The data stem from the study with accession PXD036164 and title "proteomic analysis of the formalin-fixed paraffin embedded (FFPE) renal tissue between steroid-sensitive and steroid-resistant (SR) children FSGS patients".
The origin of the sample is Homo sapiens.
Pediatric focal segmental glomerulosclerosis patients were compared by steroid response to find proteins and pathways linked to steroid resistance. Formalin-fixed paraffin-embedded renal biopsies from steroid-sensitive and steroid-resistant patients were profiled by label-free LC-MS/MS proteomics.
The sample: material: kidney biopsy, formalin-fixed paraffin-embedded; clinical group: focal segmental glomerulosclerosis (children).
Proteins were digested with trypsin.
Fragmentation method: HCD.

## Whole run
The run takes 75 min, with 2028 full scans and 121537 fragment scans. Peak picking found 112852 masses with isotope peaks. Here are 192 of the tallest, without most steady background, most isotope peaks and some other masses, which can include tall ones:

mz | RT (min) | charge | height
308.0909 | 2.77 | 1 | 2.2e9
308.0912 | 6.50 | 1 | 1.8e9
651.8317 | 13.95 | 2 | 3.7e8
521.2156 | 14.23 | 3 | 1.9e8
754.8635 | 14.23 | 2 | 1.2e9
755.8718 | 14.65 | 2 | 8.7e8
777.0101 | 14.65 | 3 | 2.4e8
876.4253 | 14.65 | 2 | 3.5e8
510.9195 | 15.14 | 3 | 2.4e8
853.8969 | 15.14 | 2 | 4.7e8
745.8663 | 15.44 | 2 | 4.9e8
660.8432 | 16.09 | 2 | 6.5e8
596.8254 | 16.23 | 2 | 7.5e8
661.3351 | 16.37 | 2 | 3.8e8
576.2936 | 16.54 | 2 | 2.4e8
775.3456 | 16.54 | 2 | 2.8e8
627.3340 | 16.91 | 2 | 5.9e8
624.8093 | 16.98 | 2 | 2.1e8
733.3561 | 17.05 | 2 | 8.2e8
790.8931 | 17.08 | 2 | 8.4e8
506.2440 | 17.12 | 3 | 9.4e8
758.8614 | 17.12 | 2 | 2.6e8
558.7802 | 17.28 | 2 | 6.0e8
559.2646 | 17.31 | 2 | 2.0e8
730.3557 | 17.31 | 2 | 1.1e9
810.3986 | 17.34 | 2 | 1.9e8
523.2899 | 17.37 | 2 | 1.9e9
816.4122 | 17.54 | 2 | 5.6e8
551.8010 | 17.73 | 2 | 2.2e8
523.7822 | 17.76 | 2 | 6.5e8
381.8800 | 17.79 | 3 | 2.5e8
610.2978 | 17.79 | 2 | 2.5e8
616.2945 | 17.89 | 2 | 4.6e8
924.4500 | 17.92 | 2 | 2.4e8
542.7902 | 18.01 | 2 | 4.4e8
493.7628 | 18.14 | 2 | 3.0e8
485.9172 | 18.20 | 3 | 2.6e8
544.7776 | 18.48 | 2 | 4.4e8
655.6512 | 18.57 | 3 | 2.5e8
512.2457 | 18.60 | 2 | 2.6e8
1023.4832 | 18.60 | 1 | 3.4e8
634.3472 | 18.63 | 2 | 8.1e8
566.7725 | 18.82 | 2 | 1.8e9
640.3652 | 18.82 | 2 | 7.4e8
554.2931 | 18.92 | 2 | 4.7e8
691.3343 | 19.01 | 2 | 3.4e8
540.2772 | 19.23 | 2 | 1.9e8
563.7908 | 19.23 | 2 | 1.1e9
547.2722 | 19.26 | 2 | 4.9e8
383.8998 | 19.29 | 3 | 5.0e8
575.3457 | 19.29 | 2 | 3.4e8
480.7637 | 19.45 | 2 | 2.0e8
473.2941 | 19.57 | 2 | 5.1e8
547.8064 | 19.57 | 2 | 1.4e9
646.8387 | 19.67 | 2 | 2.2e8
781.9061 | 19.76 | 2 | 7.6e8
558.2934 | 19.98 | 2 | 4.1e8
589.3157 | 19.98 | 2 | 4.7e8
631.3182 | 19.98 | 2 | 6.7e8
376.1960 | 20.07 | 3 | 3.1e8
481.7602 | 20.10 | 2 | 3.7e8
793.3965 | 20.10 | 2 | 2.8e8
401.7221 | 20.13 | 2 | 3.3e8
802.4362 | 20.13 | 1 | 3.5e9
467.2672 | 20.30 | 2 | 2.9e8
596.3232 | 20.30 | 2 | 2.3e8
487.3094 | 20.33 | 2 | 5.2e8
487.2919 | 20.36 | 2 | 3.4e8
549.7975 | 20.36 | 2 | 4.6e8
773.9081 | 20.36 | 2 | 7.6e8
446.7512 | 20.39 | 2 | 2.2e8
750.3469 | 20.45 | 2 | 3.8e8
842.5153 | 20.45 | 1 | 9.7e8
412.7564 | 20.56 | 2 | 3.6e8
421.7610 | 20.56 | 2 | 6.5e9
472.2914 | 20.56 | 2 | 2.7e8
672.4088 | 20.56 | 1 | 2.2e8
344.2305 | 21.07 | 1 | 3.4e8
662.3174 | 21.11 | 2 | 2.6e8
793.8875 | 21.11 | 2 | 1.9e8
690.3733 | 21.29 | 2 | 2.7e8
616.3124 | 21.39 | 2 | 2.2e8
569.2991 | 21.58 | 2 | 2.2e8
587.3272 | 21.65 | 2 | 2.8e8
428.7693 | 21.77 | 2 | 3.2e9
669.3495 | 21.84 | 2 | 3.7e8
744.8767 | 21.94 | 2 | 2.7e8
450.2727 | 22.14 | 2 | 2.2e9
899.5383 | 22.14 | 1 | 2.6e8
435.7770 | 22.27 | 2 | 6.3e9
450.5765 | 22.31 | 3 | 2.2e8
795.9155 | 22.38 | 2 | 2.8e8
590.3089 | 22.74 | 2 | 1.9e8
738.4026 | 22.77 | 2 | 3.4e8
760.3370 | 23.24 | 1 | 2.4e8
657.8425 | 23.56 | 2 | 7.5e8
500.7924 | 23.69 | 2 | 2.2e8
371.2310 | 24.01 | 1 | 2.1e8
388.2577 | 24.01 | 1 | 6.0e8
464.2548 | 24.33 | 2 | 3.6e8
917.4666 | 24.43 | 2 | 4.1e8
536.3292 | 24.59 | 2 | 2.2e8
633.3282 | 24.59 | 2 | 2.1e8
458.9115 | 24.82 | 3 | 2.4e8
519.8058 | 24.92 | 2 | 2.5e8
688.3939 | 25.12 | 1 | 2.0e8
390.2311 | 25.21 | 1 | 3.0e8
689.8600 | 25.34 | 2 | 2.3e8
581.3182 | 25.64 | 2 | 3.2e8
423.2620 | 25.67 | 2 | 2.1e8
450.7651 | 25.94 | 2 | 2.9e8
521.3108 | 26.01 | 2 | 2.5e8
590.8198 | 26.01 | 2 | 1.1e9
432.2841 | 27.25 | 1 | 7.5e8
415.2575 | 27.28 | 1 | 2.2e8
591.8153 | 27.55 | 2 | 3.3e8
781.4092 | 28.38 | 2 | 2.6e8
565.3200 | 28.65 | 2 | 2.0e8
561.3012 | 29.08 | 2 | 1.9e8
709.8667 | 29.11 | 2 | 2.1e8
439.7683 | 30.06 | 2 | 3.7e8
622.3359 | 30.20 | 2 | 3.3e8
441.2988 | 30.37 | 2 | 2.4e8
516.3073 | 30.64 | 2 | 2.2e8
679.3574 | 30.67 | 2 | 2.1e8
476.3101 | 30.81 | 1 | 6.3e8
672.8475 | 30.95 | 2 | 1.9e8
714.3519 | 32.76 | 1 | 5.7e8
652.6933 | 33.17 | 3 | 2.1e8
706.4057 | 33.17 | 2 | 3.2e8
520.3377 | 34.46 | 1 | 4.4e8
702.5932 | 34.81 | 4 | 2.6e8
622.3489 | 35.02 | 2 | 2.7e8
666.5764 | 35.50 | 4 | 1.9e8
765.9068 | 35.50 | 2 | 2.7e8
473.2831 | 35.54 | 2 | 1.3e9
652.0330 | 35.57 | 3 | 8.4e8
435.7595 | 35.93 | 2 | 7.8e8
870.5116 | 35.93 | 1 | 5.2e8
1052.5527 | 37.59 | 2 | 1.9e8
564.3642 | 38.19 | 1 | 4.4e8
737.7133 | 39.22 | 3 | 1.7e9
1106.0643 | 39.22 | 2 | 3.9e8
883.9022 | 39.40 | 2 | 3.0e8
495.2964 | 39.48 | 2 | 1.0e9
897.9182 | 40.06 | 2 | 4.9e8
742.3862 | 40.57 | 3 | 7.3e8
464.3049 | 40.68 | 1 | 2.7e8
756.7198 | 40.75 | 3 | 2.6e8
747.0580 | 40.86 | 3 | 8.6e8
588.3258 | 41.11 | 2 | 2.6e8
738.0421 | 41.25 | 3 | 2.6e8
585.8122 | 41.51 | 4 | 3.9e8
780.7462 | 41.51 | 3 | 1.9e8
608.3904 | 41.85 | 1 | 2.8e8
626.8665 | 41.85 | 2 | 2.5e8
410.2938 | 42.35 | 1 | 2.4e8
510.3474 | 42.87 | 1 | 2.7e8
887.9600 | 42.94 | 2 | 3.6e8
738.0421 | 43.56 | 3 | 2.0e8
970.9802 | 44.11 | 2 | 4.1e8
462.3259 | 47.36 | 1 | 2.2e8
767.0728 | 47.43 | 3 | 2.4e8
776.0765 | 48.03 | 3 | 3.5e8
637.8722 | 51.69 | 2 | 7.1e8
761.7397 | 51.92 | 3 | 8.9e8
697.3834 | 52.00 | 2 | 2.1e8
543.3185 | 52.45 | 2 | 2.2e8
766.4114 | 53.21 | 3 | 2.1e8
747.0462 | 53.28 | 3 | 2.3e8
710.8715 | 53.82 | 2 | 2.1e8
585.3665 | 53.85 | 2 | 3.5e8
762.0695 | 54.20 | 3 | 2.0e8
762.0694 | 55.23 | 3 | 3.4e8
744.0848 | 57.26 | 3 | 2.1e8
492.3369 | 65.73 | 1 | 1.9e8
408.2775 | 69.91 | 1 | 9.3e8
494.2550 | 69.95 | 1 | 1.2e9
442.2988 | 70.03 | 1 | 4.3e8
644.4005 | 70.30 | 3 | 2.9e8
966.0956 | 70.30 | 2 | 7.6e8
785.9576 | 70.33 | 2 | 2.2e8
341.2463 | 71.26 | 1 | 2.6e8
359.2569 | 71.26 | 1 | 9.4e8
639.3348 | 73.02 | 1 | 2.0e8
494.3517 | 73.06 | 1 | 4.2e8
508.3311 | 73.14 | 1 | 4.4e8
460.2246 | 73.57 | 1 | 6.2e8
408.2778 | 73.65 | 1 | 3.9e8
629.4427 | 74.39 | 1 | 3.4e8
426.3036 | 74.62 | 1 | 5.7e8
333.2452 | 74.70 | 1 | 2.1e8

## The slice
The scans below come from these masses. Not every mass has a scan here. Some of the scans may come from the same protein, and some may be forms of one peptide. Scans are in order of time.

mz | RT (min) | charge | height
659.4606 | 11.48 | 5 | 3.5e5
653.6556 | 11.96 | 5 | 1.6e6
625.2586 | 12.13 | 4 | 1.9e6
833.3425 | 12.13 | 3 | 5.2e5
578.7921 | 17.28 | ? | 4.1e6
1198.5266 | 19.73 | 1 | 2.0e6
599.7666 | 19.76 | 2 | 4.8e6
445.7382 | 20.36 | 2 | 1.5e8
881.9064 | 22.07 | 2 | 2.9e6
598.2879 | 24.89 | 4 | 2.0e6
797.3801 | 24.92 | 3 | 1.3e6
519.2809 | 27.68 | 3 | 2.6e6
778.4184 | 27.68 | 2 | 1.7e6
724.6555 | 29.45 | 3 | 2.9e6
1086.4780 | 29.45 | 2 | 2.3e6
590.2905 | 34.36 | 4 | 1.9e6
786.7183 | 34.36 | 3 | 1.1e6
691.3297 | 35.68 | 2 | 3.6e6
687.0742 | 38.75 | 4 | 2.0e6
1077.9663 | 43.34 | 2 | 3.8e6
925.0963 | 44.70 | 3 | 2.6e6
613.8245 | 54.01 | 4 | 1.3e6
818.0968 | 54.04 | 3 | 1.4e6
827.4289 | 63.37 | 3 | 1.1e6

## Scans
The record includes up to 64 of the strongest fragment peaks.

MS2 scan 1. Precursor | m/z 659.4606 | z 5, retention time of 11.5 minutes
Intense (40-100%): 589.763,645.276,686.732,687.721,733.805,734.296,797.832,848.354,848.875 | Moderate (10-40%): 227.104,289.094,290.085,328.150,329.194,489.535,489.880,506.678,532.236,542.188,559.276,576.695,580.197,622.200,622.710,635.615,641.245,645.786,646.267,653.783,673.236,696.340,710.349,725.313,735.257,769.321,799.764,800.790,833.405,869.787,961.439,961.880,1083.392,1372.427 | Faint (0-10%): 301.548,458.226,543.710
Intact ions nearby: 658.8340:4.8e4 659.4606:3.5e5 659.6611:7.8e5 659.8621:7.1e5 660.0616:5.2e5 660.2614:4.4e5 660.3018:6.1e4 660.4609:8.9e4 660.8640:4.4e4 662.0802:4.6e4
Match: C[+57.0215]SC[+57.0215]HGH[+57.0215]SEAC[+57.0215]EPETGAC[+57.0215]QGC[+57.0215]QHHTEGPR
Probability correct: 20%
Could also be: C[+57.0215]SC[+57.0215]H[+57.0215]GHSEAC[+57.0215]EPETGAC[+57.0215]QGC[+57.0215]QHHTEGPR [20%]; [+57.0215]-C[+57.0215]SC[+57.0215]HGHSEAC[+57.0215]EPETGAC[+57.0215]QGC[+57.0215]QHHTEGPR [20%]; C[+57.0215]SC[+57.0215]HGHSE[+57.0215]AC[+57.0215]EPETGAC[+57.0215]QGC[+57.0215]QHHTEGPR [5%]; another sequence or form [35%]
The doubt is over which residue is modified.
Peak labels, taking the likeliest candidate: b11^2 at 686.732; y15^2 at 848.354; y14^2 at 797.832; y12^2 at 733.805; y11-17^2 at 645.276; y10^2 at 589.763; b10^2 at 622.200; int(EP) at 227.104; b9^2 at 542.188; y6 at 696.340; y5 at 559.276; y13^2 at 769.321; b13^2 at 799.764; y3 at 329.194; y12^3 at 489.535; b11 at 1372.427; y7 at 833.405; y11^2 at 653.783; b8^2 at 506.678; b12^2 at 735.257; int(PET) at 328.150; b9 at 1083.392; int(C[+57.0215]Q) at 289.094; b15-18^2 at 869.787

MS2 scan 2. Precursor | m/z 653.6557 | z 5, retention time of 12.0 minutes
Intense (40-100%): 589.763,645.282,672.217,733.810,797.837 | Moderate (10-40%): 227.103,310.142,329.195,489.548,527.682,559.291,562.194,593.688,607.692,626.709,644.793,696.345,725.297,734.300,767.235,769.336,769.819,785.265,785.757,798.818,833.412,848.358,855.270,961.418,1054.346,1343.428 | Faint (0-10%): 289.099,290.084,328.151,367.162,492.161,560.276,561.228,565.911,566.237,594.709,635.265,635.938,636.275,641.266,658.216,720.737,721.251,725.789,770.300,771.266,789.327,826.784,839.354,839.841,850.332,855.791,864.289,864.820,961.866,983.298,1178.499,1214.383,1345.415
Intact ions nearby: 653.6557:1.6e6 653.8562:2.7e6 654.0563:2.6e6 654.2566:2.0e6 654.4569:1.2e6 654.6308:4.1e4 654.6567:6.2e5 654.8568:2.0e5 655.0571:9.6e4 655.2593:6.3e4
Match: [+27.9949]-C[+57.0215]SC[+57.0215]HGHSEAC[+57.0215]EPETGAC[+57.0215]QGC[+57.0215]QHHTEGPR
Probability correct: 75%
Could also be: another sequence or form [25%]
Peak labels: b11^2 at 672.217; y12^2 at 733.810; y10^2 at 589.763; y14^2 at 797.837; y11-17^2 at 645.282; y15^2 at 848.358; b10^2 at 607.692; b11 at 1343.428; y6 at 696.345; int(EP) at 227.103; y5 at 559.291; b9^2 at 527.682; b13^2 at 785.265; y3 at 329.195; y12^3 at 489.548; y13^2 at 769.336; y7 at 833.412; b9 at 1054.346; y11-18^2 at 644.793; y12-17^2 at 725.297; y17^2 at 961.418; int(PET-18) at 310.142; b6 at 767.235; b8^2 at 492.161; int(PET) at 328.151; b12^2 at 720.737; b8 at 983.298; y10 at 1178.499; int(C[+57.0215]Q) at 289.099; y15-17^2 at 839.841; y15^3 at 565.911; b15^2 at 864.289; b10 at 1214.383; int(C[+57.0215]E) at 290.084; y17^3 at 641.266; b14-18^2 at 826.784; y14-17^2 at 789.327; y15-18^2 at 839.354

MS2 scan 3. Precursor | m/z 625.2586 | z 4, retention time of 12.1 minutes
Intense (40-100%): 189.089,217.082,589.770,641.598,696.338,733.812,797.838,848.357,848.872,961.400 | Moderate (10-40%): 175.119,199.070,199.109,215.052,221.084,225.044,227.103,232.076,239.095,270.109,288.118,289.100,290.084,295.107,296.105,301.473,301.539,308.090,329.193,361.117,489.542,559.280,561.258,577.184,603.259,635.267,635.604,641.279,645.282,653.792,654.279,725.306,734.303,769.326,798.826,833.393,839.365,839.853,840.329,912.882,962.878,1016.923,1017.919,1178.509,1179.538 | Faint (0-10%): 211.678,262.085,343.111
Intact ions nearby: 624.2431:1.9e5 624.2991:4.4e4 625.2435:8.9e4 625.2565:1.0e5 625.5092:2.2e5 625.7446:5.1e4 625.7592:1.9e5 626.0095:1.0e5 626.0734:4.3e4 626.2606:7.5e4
Match: SEAC[+57.0215]EPETGAC[+57.0215]QGC[+57.0215]QHHTEGPR
Probability correct: 99%
Could also be: none found
Peak labels: b2 at 217.082; a2 at 189.089; y17^2 at 961.400; y15^2 at 848.357; y14^2 at 797.838; y10^2 at 589.770; y12^2 at 733.812; y6 at 696.338; y17^3 at 641.279; y11-17^2 at 645.282; y3 at 329.193; y5 at 559.280; int(EP) at 227.103; b3 at 288.118; b3-18 at 270.109; int(AC[+57.0215]) at 232.076; y7 at 833.393; y16^2 at 912.882; b5 at 577.184; int(EP-28) at 199.109; y15-17^2 at 839.853; y13^2 at 769.326; y11^2 at 653.792; y15-18^2 at 839.365; int(EAC[+57.0215]) at 361.117; y1 at 175.119; b2-18 at 199.070; y10 at 1178.509; y12^3 at 489.542; y18-18^2 at 1016.923; y9^2 at 561.258

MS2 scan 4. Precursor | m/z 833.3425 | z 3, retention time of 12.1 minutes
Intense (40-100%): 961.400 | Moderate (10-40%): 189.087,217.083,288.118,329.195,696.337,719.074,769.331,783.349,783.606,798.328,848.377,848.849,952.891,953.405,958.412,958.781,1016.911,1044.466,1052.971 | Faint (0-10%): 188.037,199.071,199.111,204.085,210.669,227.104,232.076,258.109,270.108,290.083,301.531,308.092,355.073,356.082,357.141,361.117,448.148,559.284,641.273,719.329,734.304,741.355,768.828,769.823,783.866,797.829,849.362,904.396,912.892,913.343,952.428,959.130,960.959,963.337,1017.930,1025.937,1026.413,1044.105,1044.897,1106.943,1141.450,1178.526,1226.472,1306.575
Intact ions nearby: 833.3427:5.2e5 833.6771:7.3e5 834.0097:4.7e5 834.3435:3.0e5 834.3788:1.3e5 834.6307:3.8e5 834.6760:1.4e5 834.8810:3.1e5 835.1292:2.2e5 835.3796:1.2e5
Same neutral mass as scan 3, in a different charge state and at about the same time. The peaks in common include that scan's y3, y5, y6, y10, y13^2, y14^2, y16^2 and y17^2.
Match: SEAC[+57.0215]EPETGAC[+57.0215]QGC[+57.0215]QHHTEGPR
Probability correct: 99%
Could also be: none found
Peak labels: y17^2 at 961.400; b2 at 217.083; y17-17^2 at 952.891; y13^2 at 769.331; y18-18^2 at 1016.911; y6 at 696.337; a2 at 189.087; b3 at 288.118; y3 at 329.195; y14^2 isotope at 798.328; y5 at 559.284; y14^2 at 797.829; b3-18 at 270.108; y18^2 at 1025.937; b4 at 448.148; y20^2 at 1141.450; y16^2 at 912.892; int(C[+57.0215]E) at 290.083; y10 at 1178.526; int(AC[+57.0215]) at 232.076; int(EAC[+57.0215]) at 361.117; y11 at 1306.575; int(EP) at 227.104; b2-18 at 199.071

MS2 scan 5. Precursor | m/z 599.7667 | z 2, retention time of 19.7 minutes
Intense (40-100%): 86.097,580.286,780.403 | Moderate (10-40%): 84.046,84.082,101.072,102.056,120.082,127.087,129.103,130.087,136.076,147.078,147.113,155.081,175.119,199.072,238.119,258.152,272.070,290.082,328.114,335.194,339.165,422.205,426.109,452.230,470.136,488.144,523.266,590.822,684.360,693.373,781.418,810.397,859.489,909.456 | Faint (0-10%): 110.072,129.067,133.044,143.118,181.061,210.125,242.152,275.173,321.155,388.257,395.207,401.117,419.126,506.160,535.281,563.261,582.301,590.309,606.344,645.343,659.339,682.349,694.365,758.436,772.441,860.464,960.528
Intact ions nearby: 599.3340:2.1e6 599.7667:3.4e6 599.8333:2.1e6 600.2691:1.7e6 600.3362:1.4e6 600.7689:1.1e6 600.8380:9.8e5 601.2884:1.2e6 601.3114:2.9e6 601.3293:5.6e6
Match: [+27.9949]-TC[+57.0215]ESLGAGGYR
Probability correct: 90%
Could also be: none found
Peak labels: y6 at 580.286; Imm-L/I at 86.097; y8 at 780.403; y7 at 693.373; y4 at 452.230; b2 at 290.082; a1 at 102.056; y1 at 175.119; Imm-Y at 136.076; y5 at 523.266; int(GA-28) at 101.072; y9 at 909.456; b4-18 at 488.144; b2-18 at 272.070; Imm-E-18 at 84.046; b3 at 419.126; Imm-C(cam) at 133.044; int(GA) at 129.067; b4 at 506.160; int(LGA) at 242.152; y3 at 395.207; y6-17 at 563.261; y2-17 at 321.155; b3-18 at 401.117

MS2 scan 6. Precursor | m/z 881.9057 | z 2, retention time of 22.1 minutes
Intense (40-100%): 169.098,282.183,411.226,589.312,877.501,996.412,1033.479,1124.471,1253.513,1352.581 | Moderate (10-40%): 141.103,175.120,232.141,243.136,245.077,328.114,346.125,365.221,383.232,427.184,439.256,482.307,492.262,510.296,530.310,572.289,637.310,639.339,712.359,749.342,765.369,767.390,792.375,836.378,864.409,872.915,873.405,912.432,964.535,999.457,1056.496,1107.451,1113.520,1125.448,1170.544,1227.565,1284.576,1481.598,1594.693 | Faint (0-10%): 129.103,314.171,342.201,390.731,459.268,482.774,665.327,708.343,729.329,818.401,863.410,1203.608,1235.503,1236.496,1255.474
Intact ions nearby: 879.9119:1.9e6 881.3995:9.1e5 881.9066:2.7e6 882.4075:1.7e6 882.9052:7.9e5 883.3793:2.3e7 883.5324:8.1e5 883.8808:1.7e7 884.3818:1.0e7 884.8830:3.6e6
Match: PALEVEQC[+57.0215]SC[+57.0215]PPGYR
Probability correct: 99%
Could also be: none found
Peak labels: y5 at 589.312; y10 at 1253.513; b2 at 169.098; b4 at 411.226; y8 at 996.412; y11 at 1352.581; y9 at 1124.471; b3 at 282.183; y1 at 175.120; y7 at 836.378; a2 at 141.103; b5 at 510.296; y6 at 749.342; y4 at 492.262; int(LE) at 243.136; a4 at 383.232; y9-17 at 1107.451; b6 at 639.339; y13 at 1594.693; y5-17 at 572.289; b7 at 767.390; y10-17 at 1236.496; y10-18 at 1235.503; int(ALE) at 314.171

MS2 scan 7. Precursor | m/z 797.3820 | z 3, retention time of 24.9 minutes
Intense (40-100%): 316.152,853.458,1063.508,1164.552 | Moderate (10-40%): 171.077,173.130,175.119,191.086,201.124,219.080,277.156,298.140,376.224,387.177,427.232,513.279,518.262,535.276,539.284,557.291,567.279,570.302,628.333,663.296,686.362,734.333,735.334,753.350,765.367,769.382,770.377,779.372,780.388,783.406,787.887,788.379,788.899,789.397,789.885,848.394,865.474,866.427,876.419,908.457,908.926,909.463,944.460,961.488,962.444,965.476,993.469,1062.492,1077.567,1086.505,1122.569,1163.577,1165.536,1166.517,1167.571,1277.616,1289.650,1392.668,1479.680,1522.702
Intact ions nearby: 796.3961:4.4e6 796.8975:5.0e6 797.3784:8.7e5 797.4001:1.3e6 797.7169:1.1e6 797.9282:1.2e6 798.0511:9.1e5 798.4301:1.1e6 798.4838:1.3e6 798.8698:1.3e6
Match: M[+15.9949]ASVGLSDIAM[+15.9949]DTTVTHATSHGR
Probability correct: 90%
Could also be: none found
Peak labels: b2 at 219.080; y19^2 at 993.469; y8 at 866.427; a2 at 191.086; y1 at 175.119; y9 at 965.476; y8-18 at 848.394; b4-18 at 387.177; y7 at 765.367; y21^2 at 1086.505; y11 at 1167.571

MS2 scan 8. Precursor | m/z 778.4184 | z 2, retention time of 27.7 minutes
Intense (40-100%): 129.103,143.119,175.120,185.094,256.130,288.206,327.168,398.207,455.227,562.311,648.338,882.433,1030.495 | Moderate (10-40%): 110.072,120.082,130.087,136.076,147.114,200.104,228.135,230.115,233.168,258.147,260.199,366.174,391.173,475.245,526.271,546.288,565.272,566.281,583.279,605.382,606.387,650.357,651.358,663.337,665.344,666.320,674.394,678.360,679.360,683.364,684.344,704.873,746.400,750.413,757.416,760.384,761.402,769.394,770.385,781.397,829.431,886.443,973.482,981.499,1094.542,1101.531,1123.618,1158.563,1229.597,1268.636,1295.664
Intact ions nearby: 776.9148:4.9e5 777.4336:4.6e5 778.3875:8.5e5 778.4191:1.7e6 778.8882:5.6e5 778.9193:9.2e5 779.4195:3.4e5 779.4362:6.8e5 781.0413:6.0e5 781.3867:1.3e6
Match: FLGDK[+14.0157]VTSYGGELR
Probability correct: 90%
Could also be: none found
Peak labels: y1 at 175.120; y8 at 882.433; y10^2 at 562.311; y12^2 at 648.338; y2 at 288.206; prec-18^2 at 769.394; Imm-Y at 136.076; y9 at 981.499; Imm-F at 120.082; y13^2 at 704.873; a2 at 233.168; b6 at 674.394; y7 at 781.397; y12 at 1295.664; b12 at 1268.636; b7-18 at 757.416; y10 at 1123.618

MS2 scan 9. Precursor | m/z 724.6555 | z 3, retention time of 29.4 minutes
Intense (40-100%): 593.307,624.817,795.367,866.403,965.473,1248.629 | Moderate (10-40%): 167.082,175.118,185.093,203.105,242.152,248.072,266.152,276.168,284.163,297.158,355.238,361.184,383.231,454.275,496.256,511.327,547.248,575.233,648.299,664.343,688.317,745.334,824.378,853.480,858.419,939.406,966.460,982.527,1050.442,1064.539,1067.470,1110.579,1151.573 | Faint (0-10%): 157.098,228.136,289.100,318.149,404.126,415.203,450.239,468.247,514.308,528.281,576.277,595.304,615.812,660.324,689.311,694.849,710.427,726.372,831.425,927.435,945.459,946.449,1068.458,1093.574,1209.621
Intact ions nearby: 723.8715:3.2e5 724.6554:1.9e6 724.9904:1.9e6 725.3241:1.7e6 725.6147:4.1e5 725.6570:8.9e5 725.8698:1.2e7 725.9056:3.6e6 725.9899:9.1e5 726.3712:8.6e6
Match: C[+57.0215]PPGYIGLSC[+57.0215]QDC[+57.0215]APGYTR
Probability correct: 99%
Could also be: none found
Peak labels: y5 at 593.307; y7 at 824.378; y8 at 939.406; b8 at 858.419; y6 at 664.343; b7 at 745.334; y1 at 175.118; b6 at 688.317; y5^2 at 297.158; b5 at 575.233; y9 at 1067.470; y4 at 496.256; y2 at 276.168; y9-17 at 1050.442; b9 at 945.459; y5-17 at 576.277; b9-18 at 927.435; int(C[+57.0215]QD) at 404.126; int(PGY) at 318.149; int(PPGY) at 415.203; a6 at 660.324

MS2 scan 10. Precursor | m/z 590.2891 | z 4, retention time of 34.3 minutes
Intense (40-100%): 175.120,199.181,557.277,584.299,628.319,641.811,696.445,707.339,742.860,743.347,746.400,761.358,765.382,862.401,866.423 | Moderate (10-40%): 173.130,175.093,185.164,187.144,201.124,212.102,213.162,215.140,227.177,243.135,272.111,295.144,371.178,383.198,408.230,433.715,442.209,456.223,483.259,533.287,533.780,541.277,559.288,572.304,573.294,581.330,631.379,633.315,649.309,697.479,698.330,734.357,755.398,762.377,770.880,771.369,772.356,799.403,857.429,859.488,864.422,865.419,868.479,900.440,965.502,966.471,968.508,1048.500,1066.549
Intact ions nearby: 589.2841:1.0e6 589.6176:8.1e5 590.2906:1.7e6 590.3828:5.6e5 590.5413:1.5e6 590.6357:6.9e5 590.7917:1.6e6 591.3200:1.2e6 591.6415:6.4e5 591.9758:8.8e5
Relative to scan 7, this peptide measures about 32.00 Da lighter. Shared peaks include that scan's y1, y7 and y8.
Match: MASVGLSDIAMDTTVTHATSHGR
Probability correct: 99%
Could also be: none found
Peak labels: y8 at 866.423; y13^2 at 707.339; b8-18 at 743.347; y14^2 at 742.860; y12^2 at 641.811; y7 at 765.382; y6 at 628.319; y11^2 at 584.299; b8 at 761.358; y5 at 557.277; y1 at 175.120; y9 at 965.502; int(LS) at 201.124; a2 at 175.093; int(LS-28) at 173.130; y10^2 at 533.780; b6 at 559.288; y8^2 at 433.715; y13-18^2 at 698.330; b6-18 at 541.277; y4 at 456.223; y7^2 at 383.198; y9^2 at 483.259; b3-18 at 272.111; y17^2 at 900.440; b4-18 at 371.178; y10 at 1066.549; y15^2 at 799.403

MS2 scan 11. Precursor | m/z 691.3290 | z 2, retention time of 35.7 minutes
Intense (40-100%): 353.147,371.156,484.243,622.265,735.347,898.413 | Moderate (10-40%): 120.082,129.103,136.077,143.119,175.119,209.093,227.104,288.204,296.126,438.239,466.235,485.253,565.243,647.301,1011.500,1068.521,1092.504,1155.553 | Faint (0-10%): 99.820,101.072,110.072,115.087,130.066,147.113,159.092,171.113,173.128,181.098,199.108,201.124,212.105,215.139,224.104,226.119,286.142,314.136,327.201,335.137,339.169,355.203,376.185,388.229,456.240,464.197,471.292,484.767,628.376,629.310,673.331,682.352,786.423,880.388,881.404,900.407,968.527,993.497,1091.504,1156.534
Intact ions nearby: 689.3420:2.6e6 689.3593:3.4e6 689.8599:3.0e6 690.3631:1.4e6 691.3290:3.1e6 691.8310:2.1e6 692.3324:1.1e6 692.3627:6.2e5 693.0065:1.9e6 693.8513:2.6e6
Match: [+27.9949]-TPSGLYLGTC[+57.0215]ER
Probability correct: 90%
Could also be: none found
Peak labels: b4-18 at 353.147; y7 at 898.413; y5 at 622.265; y6 at 735.347; b4 at 371.156; b5 at 484.243; y1 at 175.119; b3-18 at 296.126; y9 at 1068.521; Imm-Y at 136.077; b2 at 227.104; y10 at 1155.553; y4 at 565.243; y8 at 1011.500; b2-18 at 209.093; b5-18 at 466.235; b6 at 647.301; int(GL-28) at 143.119; a3 at 286.142; a2 at 199.108; int(GL) at 171.113; y3 at 464.197; b3 at 314.136; y8-18 at 993.497

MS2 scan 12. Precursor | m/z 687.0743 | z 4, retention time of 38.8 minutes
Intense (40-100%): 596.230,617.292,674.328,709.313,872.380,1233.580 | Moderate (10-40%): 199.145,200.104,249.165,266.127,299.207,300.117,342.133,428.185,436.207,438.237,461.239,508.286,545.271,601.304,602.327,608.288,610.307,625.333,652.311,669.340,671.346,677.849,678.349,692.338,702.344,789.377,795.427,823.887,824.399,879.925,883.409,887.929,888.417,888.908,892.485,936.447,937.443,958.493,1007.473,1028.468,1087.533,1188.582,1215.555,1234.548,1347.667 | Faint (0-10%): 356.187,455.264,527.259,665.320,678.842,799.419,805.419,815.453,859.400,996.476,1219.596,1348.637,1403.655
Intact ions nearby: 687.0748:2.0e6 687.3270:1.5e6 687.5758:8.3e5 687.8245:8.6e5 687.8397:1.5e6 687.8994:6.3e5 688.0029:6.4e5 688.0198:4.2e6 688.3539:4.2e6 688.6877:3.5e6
Match: HQGSELHFPSVQPSDAGVYIC[+57.0215]TC[+57.0215]R
Probability correct: 99%
Could also be: none found
Peak labels: y6 at 872.380; y4 at 596.230; b12^2 at 674.328; y5 at 709.313; b17^2 at 887.929; b18^2 at 937.443; b8 at 936.447; y8 at 1028.468; b12 at 1347.667; y6-17^2 at 428.185; b15^2 at 823.887; b7 at 789.377; b11^2 at 610.307; y3 at 436.207; b2 at 266.127; b6 at 652.311; b11-18^2 at 601.304; b16^2 at 859.400; b11 at 1219.596; b12-18^2 at 665.320

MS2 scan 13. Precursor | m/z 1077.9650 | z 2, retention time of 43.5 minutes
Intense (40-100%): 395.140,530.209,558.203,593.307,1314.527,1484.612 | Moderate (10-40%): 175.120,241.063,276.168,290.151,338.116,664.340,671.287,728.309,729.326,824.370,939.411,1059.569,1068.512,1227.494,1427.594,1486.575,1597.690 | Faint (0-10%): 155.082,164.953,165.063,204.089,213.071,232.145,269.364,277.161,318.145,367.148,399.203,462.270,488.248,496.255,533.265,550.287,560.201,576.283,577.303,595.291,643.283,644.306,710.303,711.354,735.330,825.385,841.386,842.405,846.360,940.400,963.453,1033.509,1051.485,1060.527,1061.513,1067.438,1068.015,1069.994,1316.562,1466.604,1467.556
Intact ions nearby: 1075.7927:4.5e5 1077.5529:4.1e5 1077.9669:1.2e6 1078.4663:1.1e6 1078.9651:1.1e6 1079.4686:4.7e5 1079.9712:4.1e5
Relative to scan 9, the neutral mass is about 17.03 Da lighter. The peaks in common include scan 9's y1, y2, y4, y5, y6, y7 and y8. Shifted by that mass: scan 9's b5 to 558.203, b6 to 671.287, b7 to 728.309, b8 to 841.386.
Match: C[+39.9949]PPGYIGLSC[+57.0215]QDC[+57.0215]APGYTR
Probability correct: 75%
Could also be: another sequence or form [25%]
Peak labels: y5 at 593.307; y13 at 1484.612; b5 at 558.203; b4 at 395.140; y11 at 1314.527; a5 at 530.209; b7 at 728.309; y14 at 1597.690; y7 at 824.370; b6 at 671.287; y10 at 1227.494; y1 at 175.120; b3 at 338.116; y6 at 664.340; y12 at 1427.594; y2 at 276.168; b2 at 241.063; y8 at 939.411; y9 at 1067.438; int(PG) at 155.082; y13-18 at 1466.604; a2 at 213.071; b8 at 841.386; y4 at 496.255; int(PGY) at 318.145; b7-18 at 710.303; y5-17 at 576.283; int(PGYIG) at 488.248

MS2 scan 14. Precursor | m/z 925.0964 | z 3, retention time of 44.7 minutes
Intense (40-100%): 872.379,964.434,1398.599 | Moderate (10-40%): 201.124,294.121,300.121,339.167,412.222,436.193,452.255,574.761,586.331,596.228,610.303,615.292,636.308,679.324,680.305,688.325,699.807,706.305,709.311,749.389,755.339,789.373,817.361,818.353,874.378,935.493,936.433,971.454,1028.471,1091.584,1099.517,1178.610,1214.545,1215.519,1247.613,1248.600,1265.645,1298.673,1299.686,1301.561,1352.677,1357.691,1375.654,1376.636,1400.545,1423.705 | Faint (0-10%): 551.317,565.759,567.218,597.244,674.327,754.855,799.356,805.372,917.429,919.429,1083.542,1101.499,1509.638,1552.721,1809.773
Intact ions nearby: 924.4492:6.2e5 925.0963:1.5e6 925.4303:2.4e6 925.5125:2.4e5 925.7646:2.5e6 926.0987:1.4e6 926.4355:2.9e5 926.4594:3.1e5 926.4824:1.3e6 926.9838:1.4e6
Compared with scan 12, the neutral mass is about 28.00 Da heavier. The peaks in common include that scan's y4, y5, y6 and y8. Moved by the same mass: scan 12's b2 to 294.121, b6 to 680.305, b7 to 817.361, b8 to 964.434, b12 to 1375.654.
Match: [+27.9949]-HQGSELHFPSVQPSDAGVYIC[+57.0215]TC[+57.0215]R
Probability correct: 85%
Could also be: another sequence or form [15%]
Peak labels: y12 at 1398.599; y6 at 872.379; b8 at 964.434; y8 at 1028.471; b12 at 1375.654; b7 at 817.361; y9 at 1099.517; b12^2 at 688.325; y5 at 709.311; b6 at 680.305; y4 at 596.228; y10 at 1214.545; a8 at 936.433; y11 at 1301.561; b2 at 294.121; int(PSVQ) at 412.222; b12-18^2 at 679.324; b11-18^2 at 615.292; y12^2 at 699.807; b10^2 at 574.761; y7 at 971.454; y3 at 436.193; y13-17^2 at 755.339; int(PSD) at 300.121; b5 at 567.218; y13-17 at 1509.638; b10-18^2 at 565.759; prec-17^3 at 919.429; b7-18 at 799.356

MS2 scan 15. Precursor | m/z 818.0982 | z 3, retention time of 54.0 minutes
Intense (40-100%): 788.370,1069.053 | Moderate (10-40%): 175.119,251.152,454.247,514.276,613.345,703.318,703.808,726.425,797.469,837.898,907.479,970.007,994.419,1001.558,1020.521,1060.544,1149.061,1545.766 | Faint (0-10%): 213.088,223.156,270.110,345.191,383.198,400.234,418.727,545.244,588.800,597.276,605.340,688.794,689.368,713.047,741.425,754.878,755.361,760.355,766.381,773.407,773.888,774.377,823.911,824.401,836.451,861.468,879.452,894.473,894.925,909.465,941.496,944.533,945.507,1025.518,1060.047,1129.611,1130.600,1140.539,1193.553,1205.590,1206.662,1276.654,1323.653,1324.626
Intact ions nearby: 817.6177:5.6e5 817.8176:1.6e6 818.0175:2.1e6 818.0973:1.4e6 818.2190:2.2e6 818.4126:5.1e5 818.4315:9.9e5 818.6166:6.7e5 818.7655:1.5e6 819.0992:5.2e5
Match: HLISTHFAPGDFQGFALVNPQR
Probability correct: 99%
Could also be: none found
Peak labels: y9 at 1001.558; y7 at 797.469; b8 at 907.479; b18^2 at 970.007; y5 at 613.345; y6 at 726.425; b2 at 251.152; y4 at 514.276; y14 at 1545.766; y1 at 175.119; b8^2 at 454.247; a2 at 223.156; int(PGD) at 270.110; b14^2 at 754.878; y10 at 1129.611; y14^2 at 773.407; y8 at 944.533; y3 at 400.234; b12 at 1323.653; b11^2 at 588.800; b6 at 689.368; b7 at 836.451; b6^2 at 345.191; b7^2 at 418.727; y3-17 at 383.198; y11 at 1276.654

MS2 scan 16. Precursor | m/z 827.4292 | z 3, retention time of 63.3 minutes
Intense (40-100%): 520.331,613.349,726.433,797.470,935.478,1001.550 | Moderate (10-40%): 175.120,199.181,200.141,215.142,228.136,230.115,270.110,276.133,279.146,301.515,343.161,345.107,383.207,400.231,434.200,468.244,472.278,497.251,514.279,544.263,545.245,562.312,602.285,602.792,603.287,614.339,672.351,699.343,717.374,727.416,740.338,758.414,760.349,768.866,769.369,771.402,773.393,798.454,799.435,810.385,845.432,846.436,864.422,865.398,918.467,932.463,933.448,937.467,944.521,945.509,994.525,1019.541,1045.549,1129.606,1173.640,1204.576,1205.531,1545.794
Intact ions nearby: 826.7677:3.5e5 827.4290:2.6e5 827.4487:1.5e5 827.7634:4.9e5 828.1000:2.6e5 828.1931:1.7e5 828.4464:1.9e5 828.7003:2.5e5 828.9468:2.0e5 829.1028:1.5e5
Relative to scan 15, this peptide measures about 27.99 Da heavier. The peaks in common include scan 15's y5, y6, y7, y8, y9, y10, y14 and y14^2. Moved by the same mass, divided by the ion's charge: scan 15's b2 to 279.146, b6 to 717.374, b8 to 935.478, b8^2 to 468.244, b11^2 to 602.792.
Match: [+27.9949]-HLISTHFAPGDFQGFALVNPQR
Probability correct: 60%
Could also be: another sequence or form [40%]
Peak labels: b8 at 935.478; y9 at 1001.550; y7 at 797.470; y5 at 613.349; y6 at 726.433; y4 at 514.279; b2 at 279.146; b7 at 864.422; y8 at 944.521; int(PGD) at 270.110; b11 at 1204.576; y3 at 400.231; y10 at 1129.606; y1 at 175.120; b6 at 717.374; b7-18 at 846.436; b14^2 at 768.866; b11^2 at 602.792; b8^2 at 468.244; y14^2 at 773.393; y14 at 1545.794; b14-17^2 at 760.349; int(FQ) at 276.133; y4-17 at 497.251; y3-17 at 383.207

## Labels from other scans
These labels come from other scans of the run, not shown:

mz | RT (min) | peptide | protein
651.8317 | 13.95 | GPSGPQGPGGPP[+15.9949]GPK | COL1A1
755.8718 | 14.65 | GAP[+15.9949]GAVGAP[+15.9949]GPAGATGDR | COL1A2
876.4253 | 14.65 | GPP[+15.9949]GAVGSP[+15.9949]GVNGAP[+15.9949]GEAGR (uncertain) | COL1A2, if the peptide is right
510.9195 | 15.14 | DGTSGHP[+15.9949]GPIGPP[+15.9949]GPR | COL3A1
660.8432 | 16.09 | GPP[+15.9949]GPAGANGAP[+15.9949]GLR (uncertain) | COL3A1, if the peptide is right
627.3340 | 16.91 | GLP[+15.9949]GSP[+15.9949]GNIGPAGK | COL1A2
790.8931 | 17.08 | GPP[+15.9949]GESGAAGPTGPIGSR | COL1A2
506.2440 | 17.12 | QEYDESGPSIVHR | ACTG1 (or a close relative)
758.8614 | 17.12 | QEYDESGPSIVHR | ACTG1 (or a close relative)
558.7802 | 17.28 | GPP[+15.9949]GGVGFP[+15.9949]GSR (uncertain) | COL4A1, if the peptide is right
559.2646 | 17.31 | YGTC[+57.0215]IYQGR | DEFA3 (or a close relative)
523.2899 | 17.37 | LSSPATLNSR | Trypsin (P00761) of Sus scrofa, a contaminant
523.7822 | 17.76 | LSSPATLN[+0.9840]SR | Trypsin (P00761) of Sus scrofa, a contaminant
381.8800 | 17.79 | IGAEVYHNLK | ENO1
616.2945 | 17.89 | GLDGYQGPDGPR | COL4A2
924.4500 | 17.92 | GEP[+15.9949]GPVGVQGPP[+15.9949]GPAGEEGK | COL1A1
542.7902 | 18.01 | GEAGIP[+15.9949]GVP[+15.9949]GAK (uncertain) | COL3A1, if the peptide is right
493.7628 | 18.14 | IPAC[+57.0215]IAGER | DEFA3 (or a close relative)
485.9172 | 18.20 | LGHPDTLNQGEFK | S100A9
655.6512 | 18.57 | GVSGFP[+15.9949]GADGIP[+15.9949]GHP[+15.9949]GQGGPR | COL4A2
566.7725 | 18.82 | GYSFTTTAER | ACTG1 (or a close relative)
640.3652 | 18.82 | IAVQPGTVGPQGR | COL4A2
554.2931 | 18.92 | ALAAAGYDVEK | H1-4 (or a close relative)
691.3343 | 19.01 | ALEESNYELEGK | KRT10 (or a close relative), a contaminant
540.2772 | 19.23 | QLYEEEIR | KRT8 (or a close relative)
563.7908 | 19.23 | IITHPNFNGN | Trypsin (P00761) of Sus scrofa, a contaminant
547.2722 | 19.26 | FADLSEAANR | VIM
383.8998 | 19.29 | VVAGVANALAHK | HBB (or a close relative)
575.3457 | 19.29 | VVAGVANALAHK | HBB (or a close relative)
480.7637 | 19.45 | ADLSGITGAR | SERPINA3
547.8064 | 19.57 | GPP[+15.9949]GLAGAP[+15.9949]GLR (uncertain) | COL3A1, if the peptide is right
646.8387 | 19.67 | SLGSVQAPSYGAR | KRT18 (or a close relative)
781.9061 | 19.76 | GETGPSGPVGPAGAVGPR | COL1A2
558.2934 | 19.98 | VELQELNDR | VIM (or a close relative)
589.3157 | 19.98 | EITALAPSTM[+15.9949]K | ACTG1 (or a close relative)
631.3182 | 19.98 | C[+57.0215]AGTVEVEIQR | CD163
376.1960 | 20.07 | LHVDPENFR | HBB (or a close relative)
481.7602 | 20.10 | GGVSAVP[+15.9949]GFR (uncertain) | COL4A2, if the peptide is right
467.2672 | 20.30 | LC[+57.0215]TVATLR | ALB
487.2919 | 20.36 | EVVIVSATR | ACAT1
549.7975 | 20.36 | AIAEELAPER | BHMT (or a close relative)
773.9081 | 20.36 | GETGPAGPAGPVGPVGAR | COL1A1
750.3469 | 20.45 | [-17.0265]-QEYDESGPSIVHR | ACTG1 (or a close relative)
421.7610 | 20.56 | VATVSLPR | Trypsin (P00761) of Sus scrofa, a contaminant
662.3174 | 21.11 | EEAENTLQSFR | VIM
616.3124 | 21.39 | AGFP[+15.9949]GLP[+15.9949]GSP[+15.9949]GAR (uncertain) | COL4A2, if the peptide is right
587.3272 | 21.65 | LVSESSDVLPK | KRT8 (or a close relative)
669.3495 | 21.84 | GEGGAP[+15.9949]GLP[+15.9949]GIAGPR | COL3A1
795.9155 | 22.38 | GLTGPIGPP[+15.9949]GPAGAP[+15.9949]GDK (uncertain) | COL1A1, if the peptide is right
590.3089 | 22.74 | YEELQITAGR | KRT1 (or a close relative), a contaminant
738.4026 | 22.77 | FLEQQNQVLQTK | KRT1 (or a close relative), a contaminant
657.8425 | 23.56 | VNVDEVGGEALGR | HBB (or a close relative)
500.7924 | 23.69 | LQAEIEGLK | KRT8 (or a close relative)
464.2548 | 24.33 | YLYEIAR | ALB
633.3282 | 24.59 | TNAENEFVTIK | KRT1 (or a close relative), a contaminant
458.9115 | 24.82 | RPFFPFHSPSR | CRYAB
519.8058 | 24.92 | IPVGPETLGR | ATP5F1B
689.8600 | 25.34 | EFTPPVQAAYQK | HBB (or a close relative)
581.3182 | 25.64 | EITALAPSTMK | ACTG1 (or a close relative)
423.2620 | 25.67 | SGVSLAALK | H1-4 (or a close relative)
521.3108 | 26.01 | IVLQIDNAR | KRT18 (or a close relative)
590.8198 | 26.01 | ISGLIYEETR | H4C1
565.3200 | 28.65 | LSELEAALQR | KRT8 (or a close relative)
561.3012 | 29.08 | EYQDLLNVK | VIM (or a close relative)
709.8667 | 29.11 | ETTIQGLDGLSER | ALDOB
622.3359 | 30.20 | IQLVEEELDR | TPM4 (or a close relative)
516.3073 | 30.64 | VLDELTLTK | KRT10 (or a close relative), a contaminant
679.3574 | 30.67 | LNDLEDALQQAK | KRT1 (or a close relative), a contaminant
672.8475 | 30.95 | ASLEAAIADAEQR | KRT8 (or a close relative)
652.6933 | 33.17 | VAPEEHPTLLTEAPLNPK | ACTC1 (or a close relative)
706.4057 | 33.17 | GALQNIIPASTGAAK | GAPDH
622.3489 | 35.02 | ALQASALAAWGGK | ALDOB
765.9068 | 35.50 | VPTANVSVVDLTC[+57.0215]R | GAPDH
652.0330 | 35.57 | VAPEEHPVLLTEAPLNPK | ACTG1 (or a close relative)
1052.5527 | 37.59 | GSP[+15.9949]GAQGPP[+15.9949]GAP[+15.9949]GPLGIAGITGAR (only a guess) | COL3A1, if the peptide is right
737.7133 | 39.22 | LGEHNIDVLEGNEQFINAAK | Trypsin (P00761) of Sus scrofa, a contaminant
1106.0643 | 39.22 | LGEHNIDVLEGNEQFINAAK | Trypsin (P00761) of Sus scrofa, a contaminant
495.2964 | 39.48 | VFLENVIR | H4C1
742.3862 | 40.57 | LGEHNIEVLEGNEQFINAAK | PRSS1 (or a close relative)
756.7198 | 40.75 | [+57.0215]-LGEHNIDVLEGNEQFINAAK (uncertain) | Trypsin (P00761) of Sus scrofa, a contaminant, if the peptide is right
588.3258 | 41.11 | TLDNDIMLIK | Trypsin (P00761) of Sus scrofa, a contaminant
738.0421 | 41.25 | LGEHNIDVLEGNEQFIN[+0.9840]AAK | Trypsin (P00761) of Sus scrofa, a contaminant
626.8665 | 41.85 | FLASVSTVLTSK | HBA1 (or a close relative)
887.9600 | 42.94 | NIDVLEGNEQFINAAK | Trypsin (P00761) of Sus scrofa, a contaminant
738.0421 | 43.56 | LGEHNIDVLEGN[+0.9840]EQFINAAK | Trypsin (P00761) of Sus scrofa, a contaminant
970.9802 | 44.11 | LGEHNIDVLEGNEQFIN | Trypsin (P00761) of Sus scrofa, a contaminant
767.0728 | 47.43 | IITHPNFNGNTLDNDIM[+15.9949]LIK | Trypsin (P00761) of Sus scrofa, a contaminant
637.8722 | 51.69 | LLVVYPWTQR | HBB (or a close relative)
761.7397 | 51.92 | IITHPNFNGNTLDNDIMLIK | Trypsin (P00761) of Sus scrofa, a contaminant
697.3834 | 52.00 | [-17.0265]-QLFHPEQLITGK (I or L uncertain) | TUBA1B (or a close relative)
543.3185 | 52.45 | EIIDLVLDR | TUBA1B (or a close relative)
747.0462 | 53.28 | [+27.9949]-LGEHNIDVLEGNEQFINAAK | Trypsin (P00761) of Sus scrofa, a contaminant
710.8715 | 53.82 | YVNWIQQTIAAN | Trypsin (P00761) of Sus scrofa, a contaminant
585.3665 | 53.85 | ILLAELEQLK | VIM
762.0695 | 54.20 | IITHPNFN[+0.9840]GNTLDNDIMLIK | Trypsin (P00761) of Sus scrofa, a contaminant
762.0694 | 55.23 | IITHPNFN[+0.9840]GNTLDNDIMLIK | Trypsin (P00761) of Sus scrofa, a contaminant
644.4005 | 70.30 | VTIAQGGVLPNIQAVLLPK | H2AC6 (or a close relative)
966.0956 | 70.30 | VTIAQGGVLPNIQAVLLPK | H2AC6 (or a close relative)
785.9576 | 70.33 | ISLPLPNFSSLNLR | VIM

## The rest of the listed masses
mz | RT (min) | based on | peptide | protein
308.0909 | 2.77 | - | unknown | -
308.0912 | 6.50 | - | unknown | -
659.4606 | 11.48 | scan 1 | C[+57.0215]SC[+57.0215]HGH[+57.0215]SEAC[+57.0215]EPETGAC[+57.0215]QGC[+57.0215]QHHTEGPR (only a guess) | HSPG2, if the peptide is right
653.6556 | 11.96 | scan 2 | [+27.9949]-C[+57.0215]SC[+57.0215]HGHSEAC[+57.0215]EPETGAC[+57.0215]QGC[+57.0215]QHHTEGPR (uncertain) | HSPG2, if the peptide is right
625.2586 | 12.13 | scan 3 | SEAC[+57.0215]EPETGAC[+57.0215]QGC[+57.0215]QHHTEGPR | HSPG2
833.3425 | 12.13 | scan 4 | SEAC[+57.0215]EPETGAC[+57.0215]QGC[+57.0215]QHHTEGPR | HSPG2
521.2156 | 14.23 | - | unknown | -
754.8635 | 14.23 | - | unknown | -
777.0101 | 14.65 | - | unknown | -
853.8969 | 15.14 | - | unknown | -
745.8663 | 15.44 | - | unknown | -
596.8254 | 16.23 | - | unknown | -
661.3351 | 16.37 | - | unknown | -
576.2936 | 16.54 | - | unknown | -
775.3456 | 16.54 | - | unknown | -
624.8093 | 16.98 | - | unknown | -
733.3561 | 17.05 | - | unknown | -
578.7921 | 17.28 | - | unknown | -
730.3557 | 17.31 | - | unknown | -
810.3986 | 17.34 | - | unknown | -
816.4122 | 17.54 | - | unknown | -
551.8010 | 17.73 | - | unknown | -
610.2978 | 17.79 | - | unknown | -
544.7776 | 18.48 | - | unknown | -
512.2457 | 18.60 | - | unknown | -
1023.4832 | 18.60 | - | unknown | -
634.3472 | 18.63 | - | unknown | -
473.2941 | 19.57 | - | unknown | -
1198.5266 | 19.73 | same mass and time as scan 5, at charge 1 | [+27.9949]-TC[+57.0215]ESLGAGGYR | HSPG2
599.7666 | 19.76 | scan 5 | [+27.9949]-TC[+57.0215]ESLGAGGYR | HSPG2
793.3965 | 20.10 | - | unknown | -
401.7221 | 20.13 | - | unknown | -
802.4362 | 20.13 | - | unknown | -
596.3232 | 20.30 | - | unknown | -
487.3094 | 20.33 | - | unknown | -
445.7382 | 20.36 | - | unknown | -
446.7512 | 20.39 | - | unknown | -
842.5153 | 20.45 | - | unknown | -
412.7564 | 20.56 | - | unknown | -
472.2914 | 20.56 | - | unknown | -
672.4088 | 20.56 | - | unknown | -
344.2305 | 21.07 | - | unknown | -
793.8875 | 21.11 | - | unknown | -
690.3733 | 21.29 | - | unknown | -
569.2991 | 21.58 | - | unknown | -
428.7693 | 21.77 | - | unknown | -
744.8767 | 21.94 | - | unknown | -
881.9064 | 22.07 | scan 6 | PALEVEQC[+57.0215]SC[+57.0215]PPGYR | HSPG2
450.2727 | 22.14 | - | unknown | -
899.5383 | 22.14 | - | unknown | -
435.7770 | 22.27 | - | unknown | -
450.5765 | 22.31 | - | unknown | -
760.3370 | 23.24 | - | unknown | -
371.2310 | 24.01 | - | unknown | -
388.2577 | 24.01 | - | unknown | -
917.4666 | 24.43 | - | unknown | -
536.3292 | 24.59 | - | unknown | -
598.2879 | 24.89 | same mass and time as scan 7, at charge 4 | M[+15.9949]ASVGLSDIAM[+15.9949]DTTVTHATSHGR | HSPG2
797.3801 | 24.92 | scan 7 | M[+15.9949]ASVGLSDIAM[+15.9949]DTTVTHATSHGR | HSPG2
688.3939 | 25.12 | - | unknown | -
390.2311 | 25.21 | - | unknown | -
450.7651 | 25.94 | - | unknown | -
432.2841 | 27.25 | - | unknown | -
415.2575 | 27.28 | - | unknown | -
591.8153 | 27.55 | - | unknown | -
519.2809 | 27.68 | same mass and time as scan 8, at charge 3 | FLGDK[+14.0157]VTSYGGELR | HSPG2
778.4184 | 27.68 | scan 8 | FLGDK[+14.0157]VTSYGGELR | HSPG2
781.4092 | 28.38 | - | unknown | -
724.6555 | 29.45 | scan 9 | C[+57.0215]PPGYIGLSC[+57.0215]QDC[+57.0215]APGYTR | HSPG2
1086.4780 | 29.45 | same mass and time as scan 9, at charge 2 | C[+57.0215]PPGYIGLSC[+57.0215]QDC[+57.0215]APGYTR | HSPG2
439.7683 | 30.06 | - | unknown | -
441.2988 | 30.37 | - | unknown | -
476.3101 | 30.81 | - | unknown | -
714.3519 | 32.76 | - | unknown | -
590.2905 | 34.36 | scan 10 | MASVGLSDIAMDTTVTHATSHGR | HSPG2
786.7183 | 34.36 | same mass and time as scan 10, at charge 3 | MASVGLSDIAMDTTVTHATSHGR | HSPG2
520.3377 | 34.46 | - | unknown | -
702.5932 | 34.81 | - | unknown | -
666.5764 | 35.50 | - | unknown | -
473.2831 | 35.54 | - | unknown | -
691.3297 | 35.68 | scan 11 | [+27.9949]-TPSGLYLGTC[+57.0215]ER | HSPG2
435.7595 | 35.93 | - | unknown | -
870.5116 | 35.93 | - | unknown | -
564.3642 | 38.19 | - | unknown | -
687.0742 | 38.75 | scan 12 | HQGSELHFPSVQPSDAGVYIC[+57.0215]TC[+57.0215]R | HSPG2
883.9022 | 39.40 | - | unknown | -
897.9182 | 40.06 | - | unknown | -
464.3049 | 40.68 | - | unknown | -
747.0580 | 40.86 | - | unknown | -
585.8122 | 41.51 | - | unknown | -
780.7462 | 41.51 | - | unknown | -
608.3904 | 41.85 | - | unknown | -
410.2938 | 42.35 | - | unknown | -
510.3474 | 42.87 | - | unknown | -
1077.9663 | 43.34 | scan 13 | C[+39.9949]PPGYIGLSC[+57.0215]QDC[+57.0215]APGYTR (uncertain) | HSPG2, if the peptide is right
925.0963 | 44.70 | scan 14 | [+27.9949]-HQGSELHFPSVQPSDAGVYIC[+57.0215]TC[+57.0215]R | HSPG2
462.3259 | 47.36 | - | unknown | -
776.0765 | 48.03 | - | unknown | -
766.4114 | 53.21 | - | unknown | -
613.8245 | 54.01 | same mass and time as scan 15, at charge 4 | HLISTHFAPGDFQGFALVNPQR | HSPG2
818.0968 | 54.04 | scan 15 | HLISTHFAPGDFQGFALVNPQR | HSPG2
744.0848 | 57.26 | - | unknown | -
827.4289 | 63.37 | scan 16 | [+27.9949]-HLISTHFAPGDFQGFALVNPQR (uncertain) | HSPG2, if the peptide is right
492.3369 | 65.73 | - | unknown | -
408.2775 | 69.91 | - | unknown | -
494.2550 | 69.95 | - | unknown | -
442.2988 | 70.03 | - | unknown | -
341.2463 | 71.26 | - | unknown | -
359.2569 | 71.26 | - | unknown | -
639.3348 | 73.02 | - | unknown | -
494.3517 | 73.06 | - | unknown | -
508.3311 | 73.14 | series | probably a PEG-type polymer or detergent, one of a series with steps of C2H4O | -
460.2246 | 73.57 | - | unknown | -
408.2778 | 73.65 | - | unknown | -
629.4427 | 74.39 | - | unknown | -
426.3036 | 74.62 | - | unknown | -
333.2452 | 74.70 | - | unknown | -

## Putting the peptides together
- Scans 3, 4, 5, 6, 7, 8, 9, 10, 11, 12, 14 and 15: 9 peptides of Basement membrane-specific heparan sulfate proteoglycan core protein (HSPG2, P98160). These scans cover residues 702-724, 997-1010, 1119-1133, 1147-1158, 1165-1186, 1342-1363, 1532-1550, 1627-1637 and 1726-1749 of its 4391 residues. Scans 1, 2, 13 and 16 may belong here too.